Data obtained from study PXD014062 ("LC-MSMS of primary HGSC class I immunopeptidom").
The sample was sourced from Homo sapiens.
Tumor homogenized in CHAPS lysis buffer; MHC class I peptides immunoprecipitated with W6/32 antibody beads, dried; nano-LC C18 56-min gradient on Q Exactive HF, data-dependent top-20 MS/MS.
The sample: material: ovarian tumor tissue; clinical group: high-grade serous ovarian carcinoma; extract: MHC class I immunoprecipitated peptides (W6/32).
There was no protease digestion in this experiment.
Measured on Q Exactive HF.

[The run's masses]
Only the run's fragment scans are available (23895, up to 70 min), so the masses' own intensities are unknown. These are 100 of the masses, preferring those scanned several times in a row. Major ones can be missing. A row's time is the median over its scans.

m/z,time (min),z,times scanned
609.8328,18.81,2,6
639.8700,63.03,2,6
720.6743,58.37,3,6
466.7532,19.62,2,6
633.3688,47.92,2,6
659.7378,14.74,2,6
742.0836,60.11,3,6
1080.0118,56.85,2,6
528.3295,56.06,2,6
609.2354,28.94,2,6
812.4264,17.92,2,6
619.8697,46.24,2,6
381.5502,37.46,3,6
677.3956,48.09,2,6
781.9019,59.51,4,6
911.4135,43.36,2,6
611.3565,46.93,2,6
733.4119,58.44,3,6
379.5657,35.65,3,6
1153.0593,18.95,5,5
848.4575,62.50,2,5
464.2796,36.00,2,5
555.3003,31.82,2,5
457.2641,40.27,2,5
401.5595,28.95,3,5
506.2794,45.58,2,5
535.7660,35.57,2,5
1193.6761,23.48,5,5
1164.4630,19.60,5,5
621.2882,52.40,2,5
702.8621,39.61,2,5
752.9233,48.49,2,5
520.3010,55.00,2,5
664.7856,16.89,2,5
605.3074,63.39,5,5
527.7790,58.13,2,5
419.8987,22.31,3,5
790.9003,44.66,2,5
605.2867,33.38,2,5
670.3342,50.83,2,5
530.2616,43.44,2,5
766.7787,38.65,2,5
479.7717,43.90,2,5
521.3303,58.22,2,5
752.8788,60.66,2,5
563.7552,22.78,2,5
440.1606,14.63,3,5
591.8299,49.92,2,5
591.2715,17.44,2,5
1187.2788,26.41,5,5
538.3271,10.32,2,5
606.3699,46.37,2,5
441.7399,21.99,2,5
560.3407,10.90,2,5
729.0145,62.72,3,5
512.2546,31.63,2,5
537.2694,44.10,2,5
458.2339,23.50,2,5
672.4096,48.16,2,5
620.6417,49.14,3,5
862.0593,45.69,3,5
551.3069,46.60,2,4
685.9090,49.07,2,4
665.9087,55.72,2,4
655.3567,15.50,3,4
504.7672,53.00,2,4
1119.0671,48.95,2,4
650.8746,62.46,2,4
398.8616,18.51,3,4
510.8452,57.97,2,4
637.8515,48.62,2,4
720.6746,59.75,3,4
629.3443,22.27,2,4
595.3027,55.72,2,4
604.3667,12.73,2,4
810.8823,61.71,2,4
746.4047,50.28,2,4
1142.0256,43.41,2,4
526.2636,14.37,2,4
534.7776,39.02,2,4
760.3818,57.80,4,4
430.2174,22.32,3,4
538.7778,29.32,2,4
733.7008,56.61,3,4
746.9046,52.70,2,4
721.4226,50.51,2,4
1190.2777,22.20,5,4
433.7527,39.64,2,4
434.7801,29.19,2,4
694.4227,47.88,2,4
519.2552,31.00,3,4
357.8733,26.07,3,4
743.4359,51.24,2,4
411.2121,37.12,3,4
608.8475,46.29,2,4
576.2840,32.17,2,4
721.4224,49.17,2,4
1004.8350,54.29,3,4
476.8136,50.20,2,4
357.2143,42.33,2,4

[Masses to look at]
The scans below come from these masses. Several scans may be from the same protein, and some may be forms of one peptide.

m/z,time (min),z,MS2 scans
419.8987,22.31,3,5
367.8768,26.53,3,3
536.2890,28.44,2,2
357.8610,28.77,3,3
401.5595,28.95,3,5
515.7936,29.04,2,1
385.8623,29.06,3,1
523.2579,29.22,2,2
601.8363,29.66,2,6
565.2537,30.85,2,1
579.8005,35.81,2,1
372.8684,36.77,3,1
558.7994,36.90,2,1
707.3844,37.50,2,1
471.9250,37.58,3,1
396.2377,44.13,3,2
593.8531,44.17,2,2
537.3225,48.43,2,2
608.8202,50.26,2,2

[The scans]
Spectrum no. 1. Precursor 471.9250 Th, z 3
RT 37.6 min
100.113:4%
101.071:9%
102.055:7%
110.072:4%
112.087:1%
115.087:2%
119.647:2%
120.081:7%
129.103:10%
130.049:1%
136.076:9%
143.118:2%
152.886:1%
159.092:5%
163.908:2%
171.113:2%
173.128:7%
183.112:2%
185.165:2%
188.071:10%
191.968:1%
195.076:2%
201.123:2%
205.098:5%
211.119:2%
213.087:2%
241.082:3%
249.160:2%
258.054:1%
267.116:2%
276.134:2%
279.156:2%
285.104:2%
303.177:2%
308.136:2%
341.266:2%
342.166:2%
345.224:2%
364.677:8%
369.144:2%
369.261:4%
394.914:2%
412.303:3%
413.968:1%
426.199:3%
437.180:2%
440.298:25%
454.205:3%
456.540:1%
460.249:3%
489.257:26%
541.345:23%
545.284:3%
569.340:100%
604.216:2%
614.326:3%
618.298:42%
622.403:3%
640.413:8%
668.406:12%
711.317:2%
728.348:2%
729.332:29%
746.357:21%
Fragment annotation:
  101.071 Imm-Q
  102.055 Imm-E
  112.087 Imm-R-NH3
  120.081 b2-NH3²⁺
  159.092 Imm-W
  205.098 y1
  276.134 y2
  341.266 a3
  364.677 y6-H2O²⁺
  369.261 b3
  412.303 a4
  440.298 b4
  489.257 y4
  541.345 a5
  569.340 b5
  618.298 y5
  640.413 a6
  668.406 b6
  728.348 y6-H2O
  729.332 y6-NH3
  746.357 y6
Possible peptides:
  RVLAEVQEGRAW, 99%

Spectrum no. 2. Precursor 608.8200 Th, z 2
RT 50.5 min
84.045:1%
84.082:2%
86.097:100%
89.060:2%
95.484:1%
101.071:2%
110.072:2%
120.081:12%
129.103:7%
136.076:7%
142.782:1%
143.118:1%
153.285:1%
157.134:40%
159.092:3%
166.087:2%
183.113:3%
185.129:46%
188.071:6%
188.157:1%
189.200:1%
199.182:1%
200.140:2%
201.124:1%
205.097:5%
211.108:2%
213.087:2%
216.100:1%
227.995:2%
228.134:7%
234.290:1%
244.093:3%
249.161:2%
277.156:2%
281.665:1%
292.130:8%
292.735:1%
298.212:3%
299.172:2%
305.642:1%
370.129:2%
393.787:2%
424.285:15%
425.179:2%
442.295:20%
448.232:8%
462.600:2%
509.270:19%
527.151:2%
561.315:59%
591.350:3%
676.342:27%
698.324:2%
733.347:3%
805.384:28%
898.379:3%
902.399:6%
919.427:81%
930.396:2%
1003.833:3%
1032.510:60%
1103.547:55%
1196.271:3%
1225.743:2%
Fragment annotation:
  84.045 Imm-E-H2O
  86.097 Imm-L/I
  157.134 a2
  159.092 Imm-W
  185.129 b2
  200.140 internal LN-CO
  205.097 y1
  216.100 internal NE-CO
  228.134 internal LN
  244.093 internal NE
  292.130 y2
  298.212 b3
  299.172 internal ALN
  448.232 y3
  561.315 y4
  676.342 y5
  805.384 y6
  902.399 y7-NH3
  919.427 y7
  1032.510 y8
  1103.547 y9
Possible peptides:
  IALNEDLRSW, 50%
  LALNEDLRSW, 50%
Leucine and isoleucine cannot be told apart here.

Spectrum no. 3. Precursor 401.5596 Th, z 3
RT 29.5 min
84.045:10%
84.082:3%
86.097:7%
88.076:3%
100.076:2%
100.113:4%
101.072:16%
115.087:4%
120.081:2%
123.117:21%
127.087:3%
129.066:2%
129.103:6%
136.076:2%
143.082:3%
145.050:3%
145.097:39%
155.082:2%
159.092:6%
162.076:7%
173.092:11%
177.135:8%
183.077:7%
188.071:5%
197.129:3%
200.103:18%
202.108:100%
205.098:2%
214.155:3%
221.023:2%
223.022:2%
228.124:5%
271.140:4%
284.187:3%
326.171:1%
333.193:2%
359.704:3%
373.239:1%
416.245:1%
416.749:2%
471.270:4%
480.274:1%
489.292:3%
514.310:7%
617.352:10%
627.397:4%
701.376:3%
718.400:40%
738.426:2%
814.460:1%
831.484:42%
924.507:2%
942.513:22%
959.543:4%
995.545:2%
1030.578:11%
Fragment annotation:
  84.045 Imm-Q-NH3
  84.082 Imm-K-NH3
  86.097 Imm-L/I
  101.072 Imm-Q
  115.087 internal AA-CO
  143.082 internal AA
  145.097 a2
  155.082 b2-H2O
  159.092 Imm-W
  173.092 b2
  200.103 internal AQ
  205.098 y1
  271.140 internal AAQ
  333.193 y2
  359.704 y5²⁺
  416.245 y6²⁺
  471.270 y7-H2O²⁺
  480.274 y7²⁺
  489.292 y3
  514.310 internal TQRK
  617.352 y4
  701.376 y5-NH3
  718.400 y5
  814.460 y6-NH3
  831.484 y6
  942.513 y7-NH3
  959.543 y7
  1030.578 y8
Possible peptides:
  TAAQITQRKW, 99%

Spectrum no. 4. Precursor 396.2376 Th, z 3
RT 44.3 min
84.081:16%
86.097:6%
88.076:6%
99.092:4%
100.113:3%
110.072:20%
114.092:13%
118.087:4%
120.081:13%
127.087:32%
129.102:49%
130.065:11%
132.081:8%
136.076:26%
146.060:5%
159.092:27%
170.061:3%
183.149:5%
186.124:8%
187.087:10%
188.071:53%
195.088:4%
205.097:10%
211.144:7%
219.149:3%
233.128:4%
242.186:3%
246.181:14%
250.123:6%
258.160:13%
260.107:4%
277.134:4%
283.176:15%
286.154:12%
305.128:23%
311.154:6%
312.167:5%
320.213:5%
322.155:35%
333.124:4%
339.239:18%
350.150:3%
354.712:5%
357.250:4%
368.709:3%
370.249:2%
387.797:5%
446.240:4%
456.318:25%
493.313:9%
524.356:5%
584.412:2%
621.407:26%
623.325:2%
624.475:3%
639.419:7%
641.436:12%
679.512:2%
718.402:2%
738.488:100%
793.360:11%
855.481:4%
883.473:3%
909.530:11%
Fragment annotation:
  84.081 Imm-K-NH3
  86.097 Imm-L/I
  118.087 y1
  136.076 Imm-Y
  159.092 Imm-W
  246.181 y2
  258.160 a2
  283.176 internal PGK
  286.154 b2
  339.239 internal KPL
  446.240 internal YPGK
  456.318 y4
  493.313 internal PGKPL
  584.412 y5
  621.407 internal PGKPLK
  641.436 y6
  738.488 y7
Possible peptides:
  VWYPGKPLKV, 99%

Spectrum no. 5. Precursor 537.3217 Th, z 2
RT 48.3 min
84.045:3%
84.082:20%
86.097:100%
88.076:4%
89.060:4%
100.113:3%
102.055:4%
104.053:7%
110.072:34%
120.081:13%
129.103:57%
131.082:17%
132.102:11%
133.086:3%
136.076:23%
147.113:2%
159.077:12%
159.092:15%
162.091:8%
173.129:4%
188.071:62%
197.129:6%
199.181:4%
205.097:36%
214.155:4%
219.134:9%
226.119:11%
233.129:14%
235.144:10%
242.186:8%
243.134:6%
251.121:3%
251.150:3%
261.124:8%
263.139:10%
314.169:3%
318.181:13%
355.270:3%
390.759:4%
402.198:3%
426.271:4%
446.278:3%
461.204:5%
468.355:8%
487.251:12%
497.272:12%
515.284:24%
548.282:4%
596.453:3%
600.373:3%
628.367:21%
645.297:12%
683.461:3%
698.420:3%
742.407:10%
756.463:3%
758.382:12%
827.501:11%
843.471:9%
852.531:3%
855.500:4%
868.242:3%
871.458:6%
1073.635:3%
Fragment annotation:
  84.082 Imm-K-NH3
  86.097 Imm-L/I
  131.082 a2
  159.077 b2
  159.092 Imm-W
  205.097 y1
  318.181 y2
  355.270 internal KLI
  402.198 b4
  426.271 b8-H2O²⁺
  446.278 y3
  468.355 internal LIKI
  497.272 b5-H2O
  515.284 b5
  600.373 a6
  628.367 b6
  756.463 b7
  1073.635 prec
Possible peptides:
  SADKLIKIW, 99%

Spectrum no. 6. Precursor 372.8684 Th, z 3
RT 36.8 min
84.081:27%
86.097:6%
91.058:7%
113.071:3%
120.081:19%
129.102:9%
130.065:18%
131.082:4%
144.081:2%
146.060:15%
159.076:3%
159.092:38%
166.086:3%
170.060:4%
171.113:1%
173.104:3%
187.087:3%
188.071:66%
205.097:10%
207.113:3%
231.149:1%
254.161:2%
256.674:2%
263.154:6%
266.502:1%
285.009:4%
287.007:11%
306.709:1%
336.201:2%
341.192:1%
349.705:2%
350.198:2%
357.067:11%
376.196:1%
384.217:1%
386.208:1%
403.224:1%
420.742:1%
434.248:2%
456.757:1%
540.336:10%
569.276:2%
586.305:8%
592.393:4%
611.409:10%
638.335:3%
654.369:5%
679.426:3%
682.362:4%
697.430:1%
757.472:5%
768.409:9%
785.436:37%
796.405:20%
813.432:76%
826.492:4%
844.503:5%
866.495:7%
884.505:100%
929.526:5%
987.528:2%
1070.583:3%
Fragment annotation:
  86.097 Imm-L/I
  131.082 a2
  159.076 b2
  159.092 Imm-W
  187.087 y1-H2O
  205.097 y1
  341.192 b6-H2O²⁺
  350.198 b6²⁺
  456.757 b8²⁺
  540.336 internal RRLN
  569.276 b5-NH3
  586.305 b5
  682.362 b6-NH3
  785.436 a7
  796.405 b7-NH3
  813.432 b7
Possible peptides:
  GTDRRLNVW, 99%

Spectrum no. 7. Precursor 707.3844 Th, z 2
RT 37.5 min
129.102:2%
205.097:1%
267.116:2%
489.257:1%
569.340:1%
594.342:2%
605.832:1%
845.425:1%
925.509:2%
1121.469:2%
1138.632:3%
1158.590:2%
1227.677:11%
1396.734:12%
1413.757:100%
Same neutral mass as scan 1, at another charge and at about the same time. Recurring here: that scan's b5, y1 and y4.
Fragment annotation:
  205.097 y1
  489.257 y4
  569.340 b5
  845.425 y7
  925.509 b8
  1138.632 b10
  1158.590 y10
  1413.757 prec
Possible peptides:
  RVLAEVQEGRAW, 90%

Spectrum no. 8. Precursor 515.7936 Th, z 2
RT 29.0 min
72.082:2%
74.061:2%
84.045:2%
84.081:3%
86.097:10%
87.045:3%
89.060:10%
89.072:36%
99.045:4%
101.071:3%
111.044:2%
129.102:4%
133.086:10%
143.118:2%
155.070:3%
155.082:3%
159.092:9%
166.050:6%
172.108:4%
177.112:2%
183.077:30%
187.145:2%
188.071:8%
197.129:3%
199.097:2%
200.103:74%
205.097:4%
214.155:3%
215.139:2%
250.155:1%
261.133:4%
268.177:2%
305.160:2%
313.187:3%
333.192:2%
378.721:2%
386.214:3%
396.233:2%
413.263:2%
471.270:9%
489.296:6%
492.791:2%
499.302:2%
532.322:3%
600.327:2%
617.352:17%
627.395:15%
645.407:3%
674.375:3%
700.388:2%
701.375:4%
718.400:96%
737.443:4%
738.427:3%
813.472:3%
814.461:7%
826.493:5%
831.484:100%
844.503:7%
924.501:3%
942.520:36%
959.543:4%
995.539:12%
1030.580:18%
Compared with scan 3, this peptide measures about 172.08 Da lighter. Shared peaks include that scan's y1, y2, y3, y4, y5, y6 and y7.
Fragment annotation:
  74.061 Imm-T
  84.045 Imm-Q-NH3
  84.081 Imm-K-NH3
  86.097 Imm-L/I
  101.071 Imm-Q
  159.092 Imm-W
  172.108 a2
  183.077 b2-NH3
  187.145 internal IT-CO
  197.129 internal IT-H2O
  200.103 b2
  205.097 y1
  215.139 internal IT
  313.187 b3
  333.192 y2
  386.214 internal TQR
  413.263 internal QRK
  471.270 y7-H2O²⁺
  489.296 y3
  499.302 internal ITQR
  600.327 y4-NH3
  617.352 y4
  700.388 y5-H2O
  701.375 y5-NH3
  718.400 y5
  813.472 y6-H2O
  814.461 y6-NH3
  826.493 b7
  831.484 y6
  942.520 y7-NH3
  959.543 y7
  1030.580 prec
Possible peptides:
  AQITQRKW, 99%

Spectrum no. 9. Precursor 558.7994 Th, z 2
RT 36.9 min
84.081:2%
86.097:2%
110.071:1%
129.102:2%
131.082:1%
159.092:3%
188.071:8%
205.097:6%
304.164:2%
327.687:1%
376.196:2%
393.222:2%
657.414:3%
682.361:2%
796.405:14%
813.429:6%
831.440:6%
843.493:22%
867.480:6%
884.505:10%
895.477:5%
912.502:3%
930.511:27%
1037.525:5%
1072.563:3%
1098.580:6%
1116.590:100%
Fragment annotation:
  86.097 Imm-L/I
  131.082 a2
  159.092 Imm-W
  205.097 y1
  304.164 y2
  682.361 b6-NH3
  796.405 b7-NH3
  813.429 b7
  843.493 y6
  884.505 a8
  895.477 b8-NH3
  912.502 b8
  1116.590 prec
Possible peptides:
  GTDRRLNVW, 90%

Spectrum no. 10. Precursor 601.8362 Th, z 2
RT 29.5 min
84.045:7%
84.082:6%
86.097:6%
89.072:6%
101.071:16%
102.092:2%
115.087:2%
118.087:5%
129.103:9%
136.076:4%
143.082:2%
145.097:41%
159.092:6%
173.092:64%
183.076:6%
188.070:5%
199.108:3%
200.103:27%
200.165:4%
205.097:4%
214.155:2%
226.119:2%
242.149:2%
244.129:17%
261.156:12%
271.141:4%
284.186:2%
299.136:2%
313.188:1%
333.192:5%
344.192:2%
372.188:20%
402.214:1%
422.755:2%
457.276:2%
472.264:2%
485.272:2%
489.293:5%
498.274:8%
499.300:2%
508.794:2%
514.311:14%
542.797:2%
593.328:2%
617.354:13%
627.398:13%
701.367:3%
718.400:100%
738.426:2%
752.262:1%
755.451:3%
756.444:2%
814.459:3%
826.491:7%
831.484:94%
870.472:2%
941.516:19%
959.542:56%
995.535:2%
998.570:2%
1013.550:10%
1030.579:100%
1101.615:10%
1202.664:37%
The same neutral mass as scan 3, at another charge and at about the same time. Shared peaks include that scan's y1, y2, y3, y4, y5, y6, y7 and y8.
Fragment annotation:
  84.045 Imm-Q-NH3
  84.082 Imm-K-NH3
  86.097 Imm-L/I
  101.071 Imm-Q
  115.087 internal AA-CO
  143.082 internal AA
  145.097 a2
  159.092 Imm-W
  173.092 b2
  200.103 internal AQ
  205.097 y1
  214.155 internal QI-CO
  226.119 b3-H2O
  242.149 internal QI
  244.129 b3
  271.141 internal AAQ
  313.188 internal AQI
  333.192 y2
  344.192 a4
  372.188 b4
  457.276 a5
  472.264 y3-NH3
  485.272 b5
  489.293 y3
  499.300 internal ITQR
  514.311 internal TQRK
  542.797 y9-NH3²⁺
  593.328 prec-NH3²⁺
  617.354 y4
  701.367 y5-NH3
  718.400 y5
  814.459 y6-NH3
  831.484 y6
  870.472 b8
  959.542 y7
  998.570 b9
  1013.550 y8-NH3
  1030.579 y8
  1101.615 y9
  1202.664 prec
Possible peptides:
  TAAQITQRKW, 99%

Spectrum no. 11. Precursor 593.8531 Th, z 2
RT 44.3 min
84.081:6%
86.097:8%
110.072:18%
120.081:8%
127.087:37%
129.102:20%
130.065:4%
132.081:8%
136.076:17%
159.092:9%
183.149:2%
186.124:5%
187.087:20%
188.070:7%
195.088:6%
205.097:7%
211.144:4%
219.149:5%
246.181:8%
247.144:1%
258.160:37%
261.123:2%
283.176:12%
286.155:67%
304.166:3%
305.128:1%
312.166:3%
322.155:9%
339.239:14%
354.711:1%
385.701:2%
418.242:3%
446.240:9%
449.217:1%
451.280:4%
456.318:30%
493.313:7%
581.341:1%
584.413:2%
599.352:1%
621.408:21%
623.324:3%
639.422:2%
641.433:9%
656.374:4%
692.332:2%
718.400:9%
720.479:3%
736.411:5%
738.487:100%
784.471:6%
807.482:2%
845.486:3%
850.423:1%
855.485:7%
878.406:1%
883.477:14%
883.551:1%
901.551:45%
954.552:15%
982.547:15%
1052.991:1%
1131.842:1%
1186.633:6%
The same neutral mass as scan 4, at another charge and at about the same time. Recurring here: that scan's b2, y2, y4, y5, y6 and y7.
Fragment annotation:
  84.081 Imm-K-NH3
  86.097 Imm-L/I
  136.076 Imm-Y
  159.092 Imm-W
  183.149 internal PL-CO
  186.124 internal GK
  211.144 internal PL
  246.181 y2
  258.160 a2
  261.123 internal YP
  283.176 internal PGK
  286.155 b2
  339.239 internal KPL
  446.240 internal YPGK
  449.217 b3
  451.280 y8²⁺
  456.318 y4
  493.313 internal PGKPL
  584.413 y5
  621.408 internal PGKPLK
  641.433 y6
  738.487 y7
  901.551 y8
Possible peptides:
  VWYPGKPLKV, 99%
Likely co-fragmented peptide: HGKDGKIFVW/2 at m/z 593.82, with b2 195.088, y1 205.097, y2 304.166, b6 623.324, b7 736.411, b8 883.477, b9 982.547

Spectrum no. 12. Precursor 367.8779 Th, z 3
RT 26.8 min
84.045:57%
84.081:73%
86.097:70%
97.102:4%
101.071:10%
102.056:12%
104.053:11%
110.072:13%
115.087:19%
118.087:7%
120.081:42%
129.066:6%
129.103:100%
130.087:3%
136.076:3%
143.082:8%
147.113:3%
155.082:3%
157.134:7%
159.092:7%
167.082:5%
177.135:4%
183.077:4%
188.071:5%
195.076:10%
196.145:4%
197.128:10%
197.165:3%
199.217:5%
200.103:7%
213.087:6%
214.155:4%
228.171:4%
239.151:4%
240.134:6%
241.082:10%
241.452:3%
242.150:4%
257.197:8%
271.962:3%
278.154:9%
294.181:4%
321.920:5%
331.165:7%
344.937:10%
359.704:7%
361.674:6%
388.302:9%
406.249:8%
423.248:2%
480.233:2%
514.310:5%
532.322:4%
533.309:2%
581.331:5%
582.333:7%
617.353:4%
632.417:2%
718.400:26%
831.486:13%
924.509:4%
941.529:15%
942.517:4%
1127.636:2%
Against scan 8, this peptide measures about 71.04 Da heavier. The peaks in common include scan 8's y4, y5 and y6.
Fragment annotation:
  84.045 Imm-Q-NH3
  84.081 Imm-K-NH3
  86.097 Imm-L/I
  101.071 Imm-Q
  115.087 a2
  143.082 b2
  159.092 Imm-W
  359.704 y5²⁺
  514.310 internal TQRK
  617.353 y4
  718.400 y5
  831.486 y6
  941.529 y7-H2O
  942.517 y7-NH3
Possible peptides:
  AAQITQRKW, 99%

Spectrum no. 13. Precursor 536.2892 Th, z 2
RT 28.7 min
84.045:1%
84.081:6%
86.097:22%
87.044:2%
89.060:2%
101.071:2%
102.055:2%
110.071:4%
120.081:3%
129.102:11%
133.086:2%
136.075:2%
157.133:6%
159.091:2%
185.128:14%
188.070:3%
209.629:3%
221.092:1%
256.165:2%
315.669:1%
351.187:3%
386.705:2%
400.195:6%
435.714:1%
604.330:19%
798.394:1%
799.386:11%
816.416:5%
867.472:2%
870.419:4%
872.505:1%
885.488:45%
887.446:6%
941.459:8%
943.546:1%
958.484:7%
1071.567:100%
Fragment annotation:
  86.097 Imm-L/I
  157.133 a2
  159.091 Imm-W
  185.128 b2
  256.165 b3
  400.195 y6-NH3²⁺
  435.714 y7-NH3²⁺
  604.330 y4
  798.394 y6-H2O
  799.386 y6-NH3
  816.416 y6
  867.472 b8
  870.419 y7-NH3
  887.446 y7
  941.459 y8-NH3
  958.484 y8
  1071.567 prec
Possible peptides:
  IAAPDSRRW, 99%

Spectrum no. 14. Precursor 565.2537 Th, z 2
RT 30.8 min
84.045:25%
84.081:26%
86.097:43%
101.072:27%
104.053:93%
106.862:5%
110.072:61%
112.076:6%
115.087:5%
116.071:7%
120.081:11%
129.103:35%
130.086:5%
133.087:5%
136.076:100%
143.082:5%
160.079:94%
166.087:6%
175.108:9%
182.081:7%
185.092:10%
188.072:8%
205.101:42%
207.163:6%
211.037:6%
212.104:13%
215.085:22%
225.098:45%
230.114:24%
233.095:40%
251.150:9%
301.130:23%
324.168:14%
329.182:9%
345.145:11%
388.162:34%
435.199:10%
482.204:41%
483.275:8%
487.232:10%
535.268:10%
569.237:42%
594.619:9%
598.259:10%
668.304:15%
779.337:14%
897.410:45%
Fragment annotation:
  84.045 Imm-Q-NH3
  101.072 Imm-Q
  104.053 Imm-M
  110.072 Imm-H
  136.076 Imm-Y
  182.081 y1
  205.101 a2
  212.104 internal TQ-H2O
  215.085 b2-H2O
  225.098 internal SH
  230.114 internal TQ
  233.095 b2
  301.130 internal HY
  324.168 internal VSH
  329.182 internal TQV
  345.145 y2
  388.162 internal SHY
  482.204 y3
  487.232 internal VSHY
  569.237 y4
  668.304 y5
  779.337 y6-NH3
  897.410 y7
Possible peptides:
  MTTQVSHYY, 99%

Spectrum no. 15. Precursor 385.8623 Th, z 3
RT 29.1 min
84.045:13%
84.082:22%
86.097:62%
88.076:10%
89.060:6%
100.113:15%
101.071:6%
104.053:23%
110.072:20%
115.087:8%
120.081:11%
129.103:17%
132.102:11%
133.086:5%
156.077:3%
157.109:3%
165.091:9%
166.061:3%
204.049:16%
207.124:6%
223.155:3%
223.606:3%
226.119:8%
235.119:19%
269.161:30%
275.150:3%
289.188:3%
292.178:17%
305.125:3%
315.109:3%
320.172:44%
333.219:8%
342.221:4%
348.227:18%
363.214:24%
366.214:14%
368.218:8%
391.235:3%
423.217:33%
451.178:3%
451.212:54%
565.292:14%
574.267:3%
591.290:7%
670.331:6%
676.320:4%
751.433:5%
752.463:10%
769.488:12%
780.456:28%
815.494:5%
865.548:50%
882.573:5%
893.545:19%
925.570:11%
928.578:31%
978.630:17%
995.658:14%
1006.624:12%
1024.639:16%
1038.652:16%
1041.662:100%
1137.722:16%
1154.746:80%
Fragment annotation:
  84.045 Imm-Q-NH3
  86.097 Imm-L/I
  101.071 Imm-Q
  104.053 Imm-M
  110.072 Imm-H
  132.102 y1
  269.161 y2
  292.178 a2
  320.172 b2
  366.214 y3
  423.217 a3
  451.212 b3
  591.290 y5-NH3
  676.320 b5
Possible peptides:
  RYMPQNPHI, 99%

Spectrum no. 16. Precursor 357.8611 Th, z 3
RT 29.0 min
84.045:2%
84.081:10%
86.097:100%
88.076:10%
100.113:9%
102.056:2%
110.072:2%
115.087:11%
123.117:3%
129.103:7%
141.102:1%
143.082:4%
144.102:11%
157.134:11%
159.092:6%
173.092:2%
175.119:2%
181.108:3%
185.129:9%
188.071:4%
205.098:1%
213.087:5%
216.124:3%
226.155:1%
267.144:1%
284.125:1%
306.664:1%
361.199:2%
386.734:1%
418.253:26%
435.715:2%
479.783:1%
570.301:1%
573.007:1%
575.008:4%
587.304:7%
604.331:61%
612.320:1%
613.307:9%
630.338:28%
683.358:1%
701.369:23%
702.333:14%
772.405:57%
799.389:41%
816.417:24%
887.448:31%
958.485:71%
Same neutral mass as scan 13, at another charge and at about the same time. The peaks in common include that scan's b2, y4, y6, y7 and y8.
Fragment annotation:
  86.097 Imm-L/I
  115.087 internal AA-CO
  143.082 internal AA
  157.134 a2
  159.092 Imm-W
  185.129 b2
  205.098 y1
  213.087 internal PD
  284.125 internal APD
  361.199 y2
  435.715 y7-NH3²⁺
  587.304 y4-NH3
  604.331 y4
  612.320 internal PDSRR
  702.333 y5-NH3
  799.389 y6-NH3
  816.417 y6
  887.448 y7
  958.485 y8
Possible peptides:
  IAAPDSRRW, 99%

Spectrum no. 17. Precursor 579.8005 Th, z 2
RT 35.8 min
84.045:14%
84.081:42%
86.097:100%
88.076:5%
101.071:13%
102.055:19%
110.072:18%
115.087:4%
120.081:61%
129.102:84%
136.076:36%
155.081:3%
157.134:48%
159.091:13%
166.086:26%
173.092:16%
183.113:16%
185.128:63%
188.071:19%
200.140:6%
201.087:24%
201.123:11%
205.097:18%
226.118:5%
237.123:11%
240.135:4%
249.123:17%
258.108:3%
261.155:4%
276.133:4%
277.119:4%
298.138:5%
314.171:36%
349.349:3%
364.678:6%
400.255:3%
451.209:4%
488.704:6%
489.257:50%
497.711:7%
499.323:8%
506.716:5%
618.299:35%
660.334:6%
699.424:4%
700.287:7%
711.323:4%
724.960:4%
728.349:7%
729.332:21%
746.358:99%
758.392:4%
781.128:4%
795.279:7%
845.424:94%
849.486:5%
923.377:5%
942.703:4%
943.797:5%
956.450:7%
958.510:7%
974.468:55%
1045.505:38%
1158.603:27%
Relative to scan 1, this peptide measures about 255.17 Da lighter. Recurring here: scan 1's y1, y2, y4, y5 and y6. Moved by the same mass: scan 1's b4 to 185.128 (b2 here), b5 to 314.171 (b3 here).
Fragment annotation:
  84.045 Imm-E-H2O
  86.097 Imm-L/I
  101.071 Imm-Q
  102.055 Imm-E
  157.134 a2
  159.091 Imm-W
  173.092 internal AE-CO
  185.128 b2
  201.087 internal AE
  205.097 y1
  258.108 internal QE
  276.133 y2
  314.171 b3
  364.678 y6-H2O²⁺
  489.257 y4
  618.299 y5
  728.349 y6-H2O
  729.332 y6-NH3
  746.358 y6
  845.424 y7
  956.450 y8-H2O
  974.468 y8
  1045.505 y9
Possible peptides:
  LAEVQEGRAW, 99%

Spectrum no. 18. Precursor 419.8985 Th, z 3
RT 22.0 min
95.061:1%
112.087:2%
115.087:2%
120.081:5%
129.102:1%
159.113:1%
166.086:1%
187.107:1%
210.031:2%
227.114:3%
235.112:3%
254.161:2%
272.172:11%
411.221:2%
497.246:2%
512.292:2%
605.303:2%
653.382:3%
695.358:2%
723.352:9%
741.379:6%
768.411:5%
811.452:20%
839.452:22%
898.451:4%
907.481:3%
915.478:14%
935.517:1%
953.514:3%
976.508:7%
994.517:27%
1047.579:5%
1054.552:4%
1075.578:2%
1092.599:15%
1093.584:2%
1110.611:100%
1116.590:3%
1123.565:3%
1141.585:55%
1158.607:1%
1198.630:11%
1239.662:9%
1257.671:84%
Fragment annotation:
  112.087 Imm-R-NH3
  120.081 Imm-F
  159.113 a2
  166.086 y1
  187.107 b2
  411.221 b8-H2O²⁺
  497.246 internal PGRGE
  605.303 y5
  653.382 b6
  811.452 a8
  839.452 b8
  898.451 y8-NH3
  915.478 y8
  1054.552 y9-NH3
  1075.578 b10-NH3
  1092.599 b10
  1141.585 y10-NH3
  1158.607 y10
  1257.671 prec
Possible peptides:
  VSRPGRGEPRF, 99%

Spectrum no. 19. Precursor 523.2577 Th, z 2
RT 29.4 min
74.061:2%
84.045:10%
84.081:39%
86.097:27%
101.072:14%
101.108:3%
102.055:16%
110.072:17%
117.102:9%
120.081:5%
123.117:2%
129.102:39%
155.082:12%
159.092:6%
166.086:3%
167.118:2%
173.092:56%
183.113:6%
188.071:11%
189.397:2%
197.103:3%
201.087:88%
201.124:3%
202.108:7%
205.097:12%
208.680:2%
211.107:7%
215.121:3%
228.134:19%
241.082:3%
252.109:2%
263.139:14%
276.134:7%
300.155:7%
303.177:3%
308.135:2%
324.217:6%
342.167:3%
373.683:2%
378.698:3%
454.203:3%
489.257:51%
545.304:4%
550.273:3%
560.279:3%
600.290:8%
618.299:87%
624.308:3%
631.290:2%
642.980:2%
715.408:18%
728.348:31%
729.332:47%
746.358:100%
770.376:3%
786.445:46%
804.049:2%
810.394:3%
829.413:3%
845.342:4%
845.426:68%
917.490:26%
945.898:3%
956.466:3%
Compared with scan 17, this peptide measures about 113.09 Da lighter. The peaks in common include scan 17's y1, y2, y4, y5, y6 and y7. Shifted by that mass: scan 17's b3 to 201.087 (b2 here).
Fragment annotation:
  84.045 Imm-E-H2O
  101.072 Imm-Q
  102.055 Imm-E
  159.092 Imm-W
  173.092 a2
  201.087 b2
  205.097 y1
  228.134 internal VQ
  276.134 y2
  300.155 b3
  373.683 y6²⁺
  489.257 y4
  600.290 y5-H2O
  618.299 y5
  728.348 y6-H2O
  729.332 y6-NH3
  746.358 y6
  770.376 b7
  845.426 y7
  956.466 y8-H2O
Possible peptides:
  AEVQEGRAW, 99%

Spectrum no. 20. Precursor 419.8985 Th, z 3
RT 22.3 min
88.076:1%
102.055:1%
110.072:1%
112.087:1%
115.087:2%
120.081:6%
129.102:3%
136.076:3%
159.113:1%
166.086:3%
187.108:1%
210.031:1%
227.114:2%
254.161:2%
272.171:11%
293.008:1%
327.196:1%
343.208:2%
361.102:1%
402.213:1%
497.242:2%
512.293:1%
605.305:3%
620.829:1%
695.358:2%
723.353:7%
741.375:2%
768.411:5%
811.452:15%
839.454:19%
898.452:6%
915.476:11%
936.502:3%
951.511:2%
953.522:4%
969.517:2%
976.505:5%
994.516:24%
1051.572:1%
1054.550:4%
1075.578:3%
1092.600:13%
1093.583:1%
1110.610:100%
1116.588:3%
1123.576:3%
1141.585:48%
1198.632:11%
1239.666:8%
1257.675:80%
Same precursor as scan 18 and at about the same time. The peaks in common include scan 18's b2, b8, b10, y1, y5 and y8.
Fragment annotation:
  102.055 Imm-E
  112.087 Imm-R-NH3
  120.081 Imm-F
  159.113 a2
  166.086 y1
  187.108 b2
  327.196 b6²⁺
  343.208 b3
  402.213 y3-NH3
  497.242 internal PGRGE
  605.305 y5
  811.452 a8
  839.454 b8
  898.452 y8-NH3
  915.476 y8
  936.502 b9
  1054.550 y9-NH3
  1075.578 b10-NH3
  1092.600 b10
  1141.585 y10-NH3
  1257.675 prec
Possible peptides:
  VSRPGRGEPRF, 99%

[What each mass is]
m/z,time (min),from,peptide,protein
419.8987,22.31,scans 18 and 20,VSRPGRGEPRF,HLA-B (or a close relative)
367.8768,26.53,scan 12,AAQITQRKW,HLA-B
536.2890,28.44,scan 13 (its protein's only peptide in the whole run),IAAPDSRRW,MPZL1 (rests on one peptide)
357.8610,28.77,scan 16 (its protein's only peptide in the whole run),IAAPDSRRW,MPZL1 (rests on one peptide)
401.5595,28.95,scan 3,TAAQITQRKW,HLA-B
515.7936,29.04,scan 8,AQITQRKW,HLA-B
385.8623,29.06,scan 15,RYMPQNPHI,RBBP7
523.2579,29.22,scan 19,AEVQEGRAW,RARRES1
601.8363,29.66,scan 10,TAAQITQRKW,HLA-B
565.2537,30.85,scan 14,MTTQVSHYY,RARRES1
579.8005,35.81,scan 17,LAEVQEGRAW,RARRES1
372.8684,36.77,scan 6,GTDRRLNVW,RBBP7 (or a close relative)
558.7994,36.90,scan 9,GTDRRLNVW,RBBP7 (or a close relative)
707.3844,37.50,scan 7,RVLAEVQEGRAW,RARRES1
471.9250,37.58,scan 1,RVLAEVQEGRAW,RARRES1
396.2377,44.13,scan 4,VWYPGKPLKV,RARRES1
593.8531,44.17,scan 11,VWYPGKPLKV,RARRES1
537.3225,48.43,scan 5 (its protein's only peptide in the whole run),SADKLIKIW,WDR5 (rests on one peptide)
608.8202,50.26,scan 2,IALNEDLRSW (I or L uncertain),HLA-B (or a close relative)

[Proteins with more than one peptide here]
- Scans 1, 4, 7, 11, 14, 17 and 19: 5 peptides of Retinoic acid receptor responder protein 1 (RARRES1, P49788). These scans cover residues 81-92, 206-214 and 255-264 of its 294 residues.
- Scans 2, 3, 8, 10, 12, 18 and 20: 5 peptides of HLA class I histocompatibility antigen, B alpha chain (HLA-B, P01889). These scans cover residues 36-46, 148-157 and 162-171 of its 362 residues. 2 of the peptides could also come from a close relative.
- Scans 6, 9 and 15: 2 peptides of Histone-binding protein RBBP7 (RBBP7, Q16576). These scans cover residues 130-138 and 336-344 of its 425 residues. 1 of the peptides could also come from a close relative.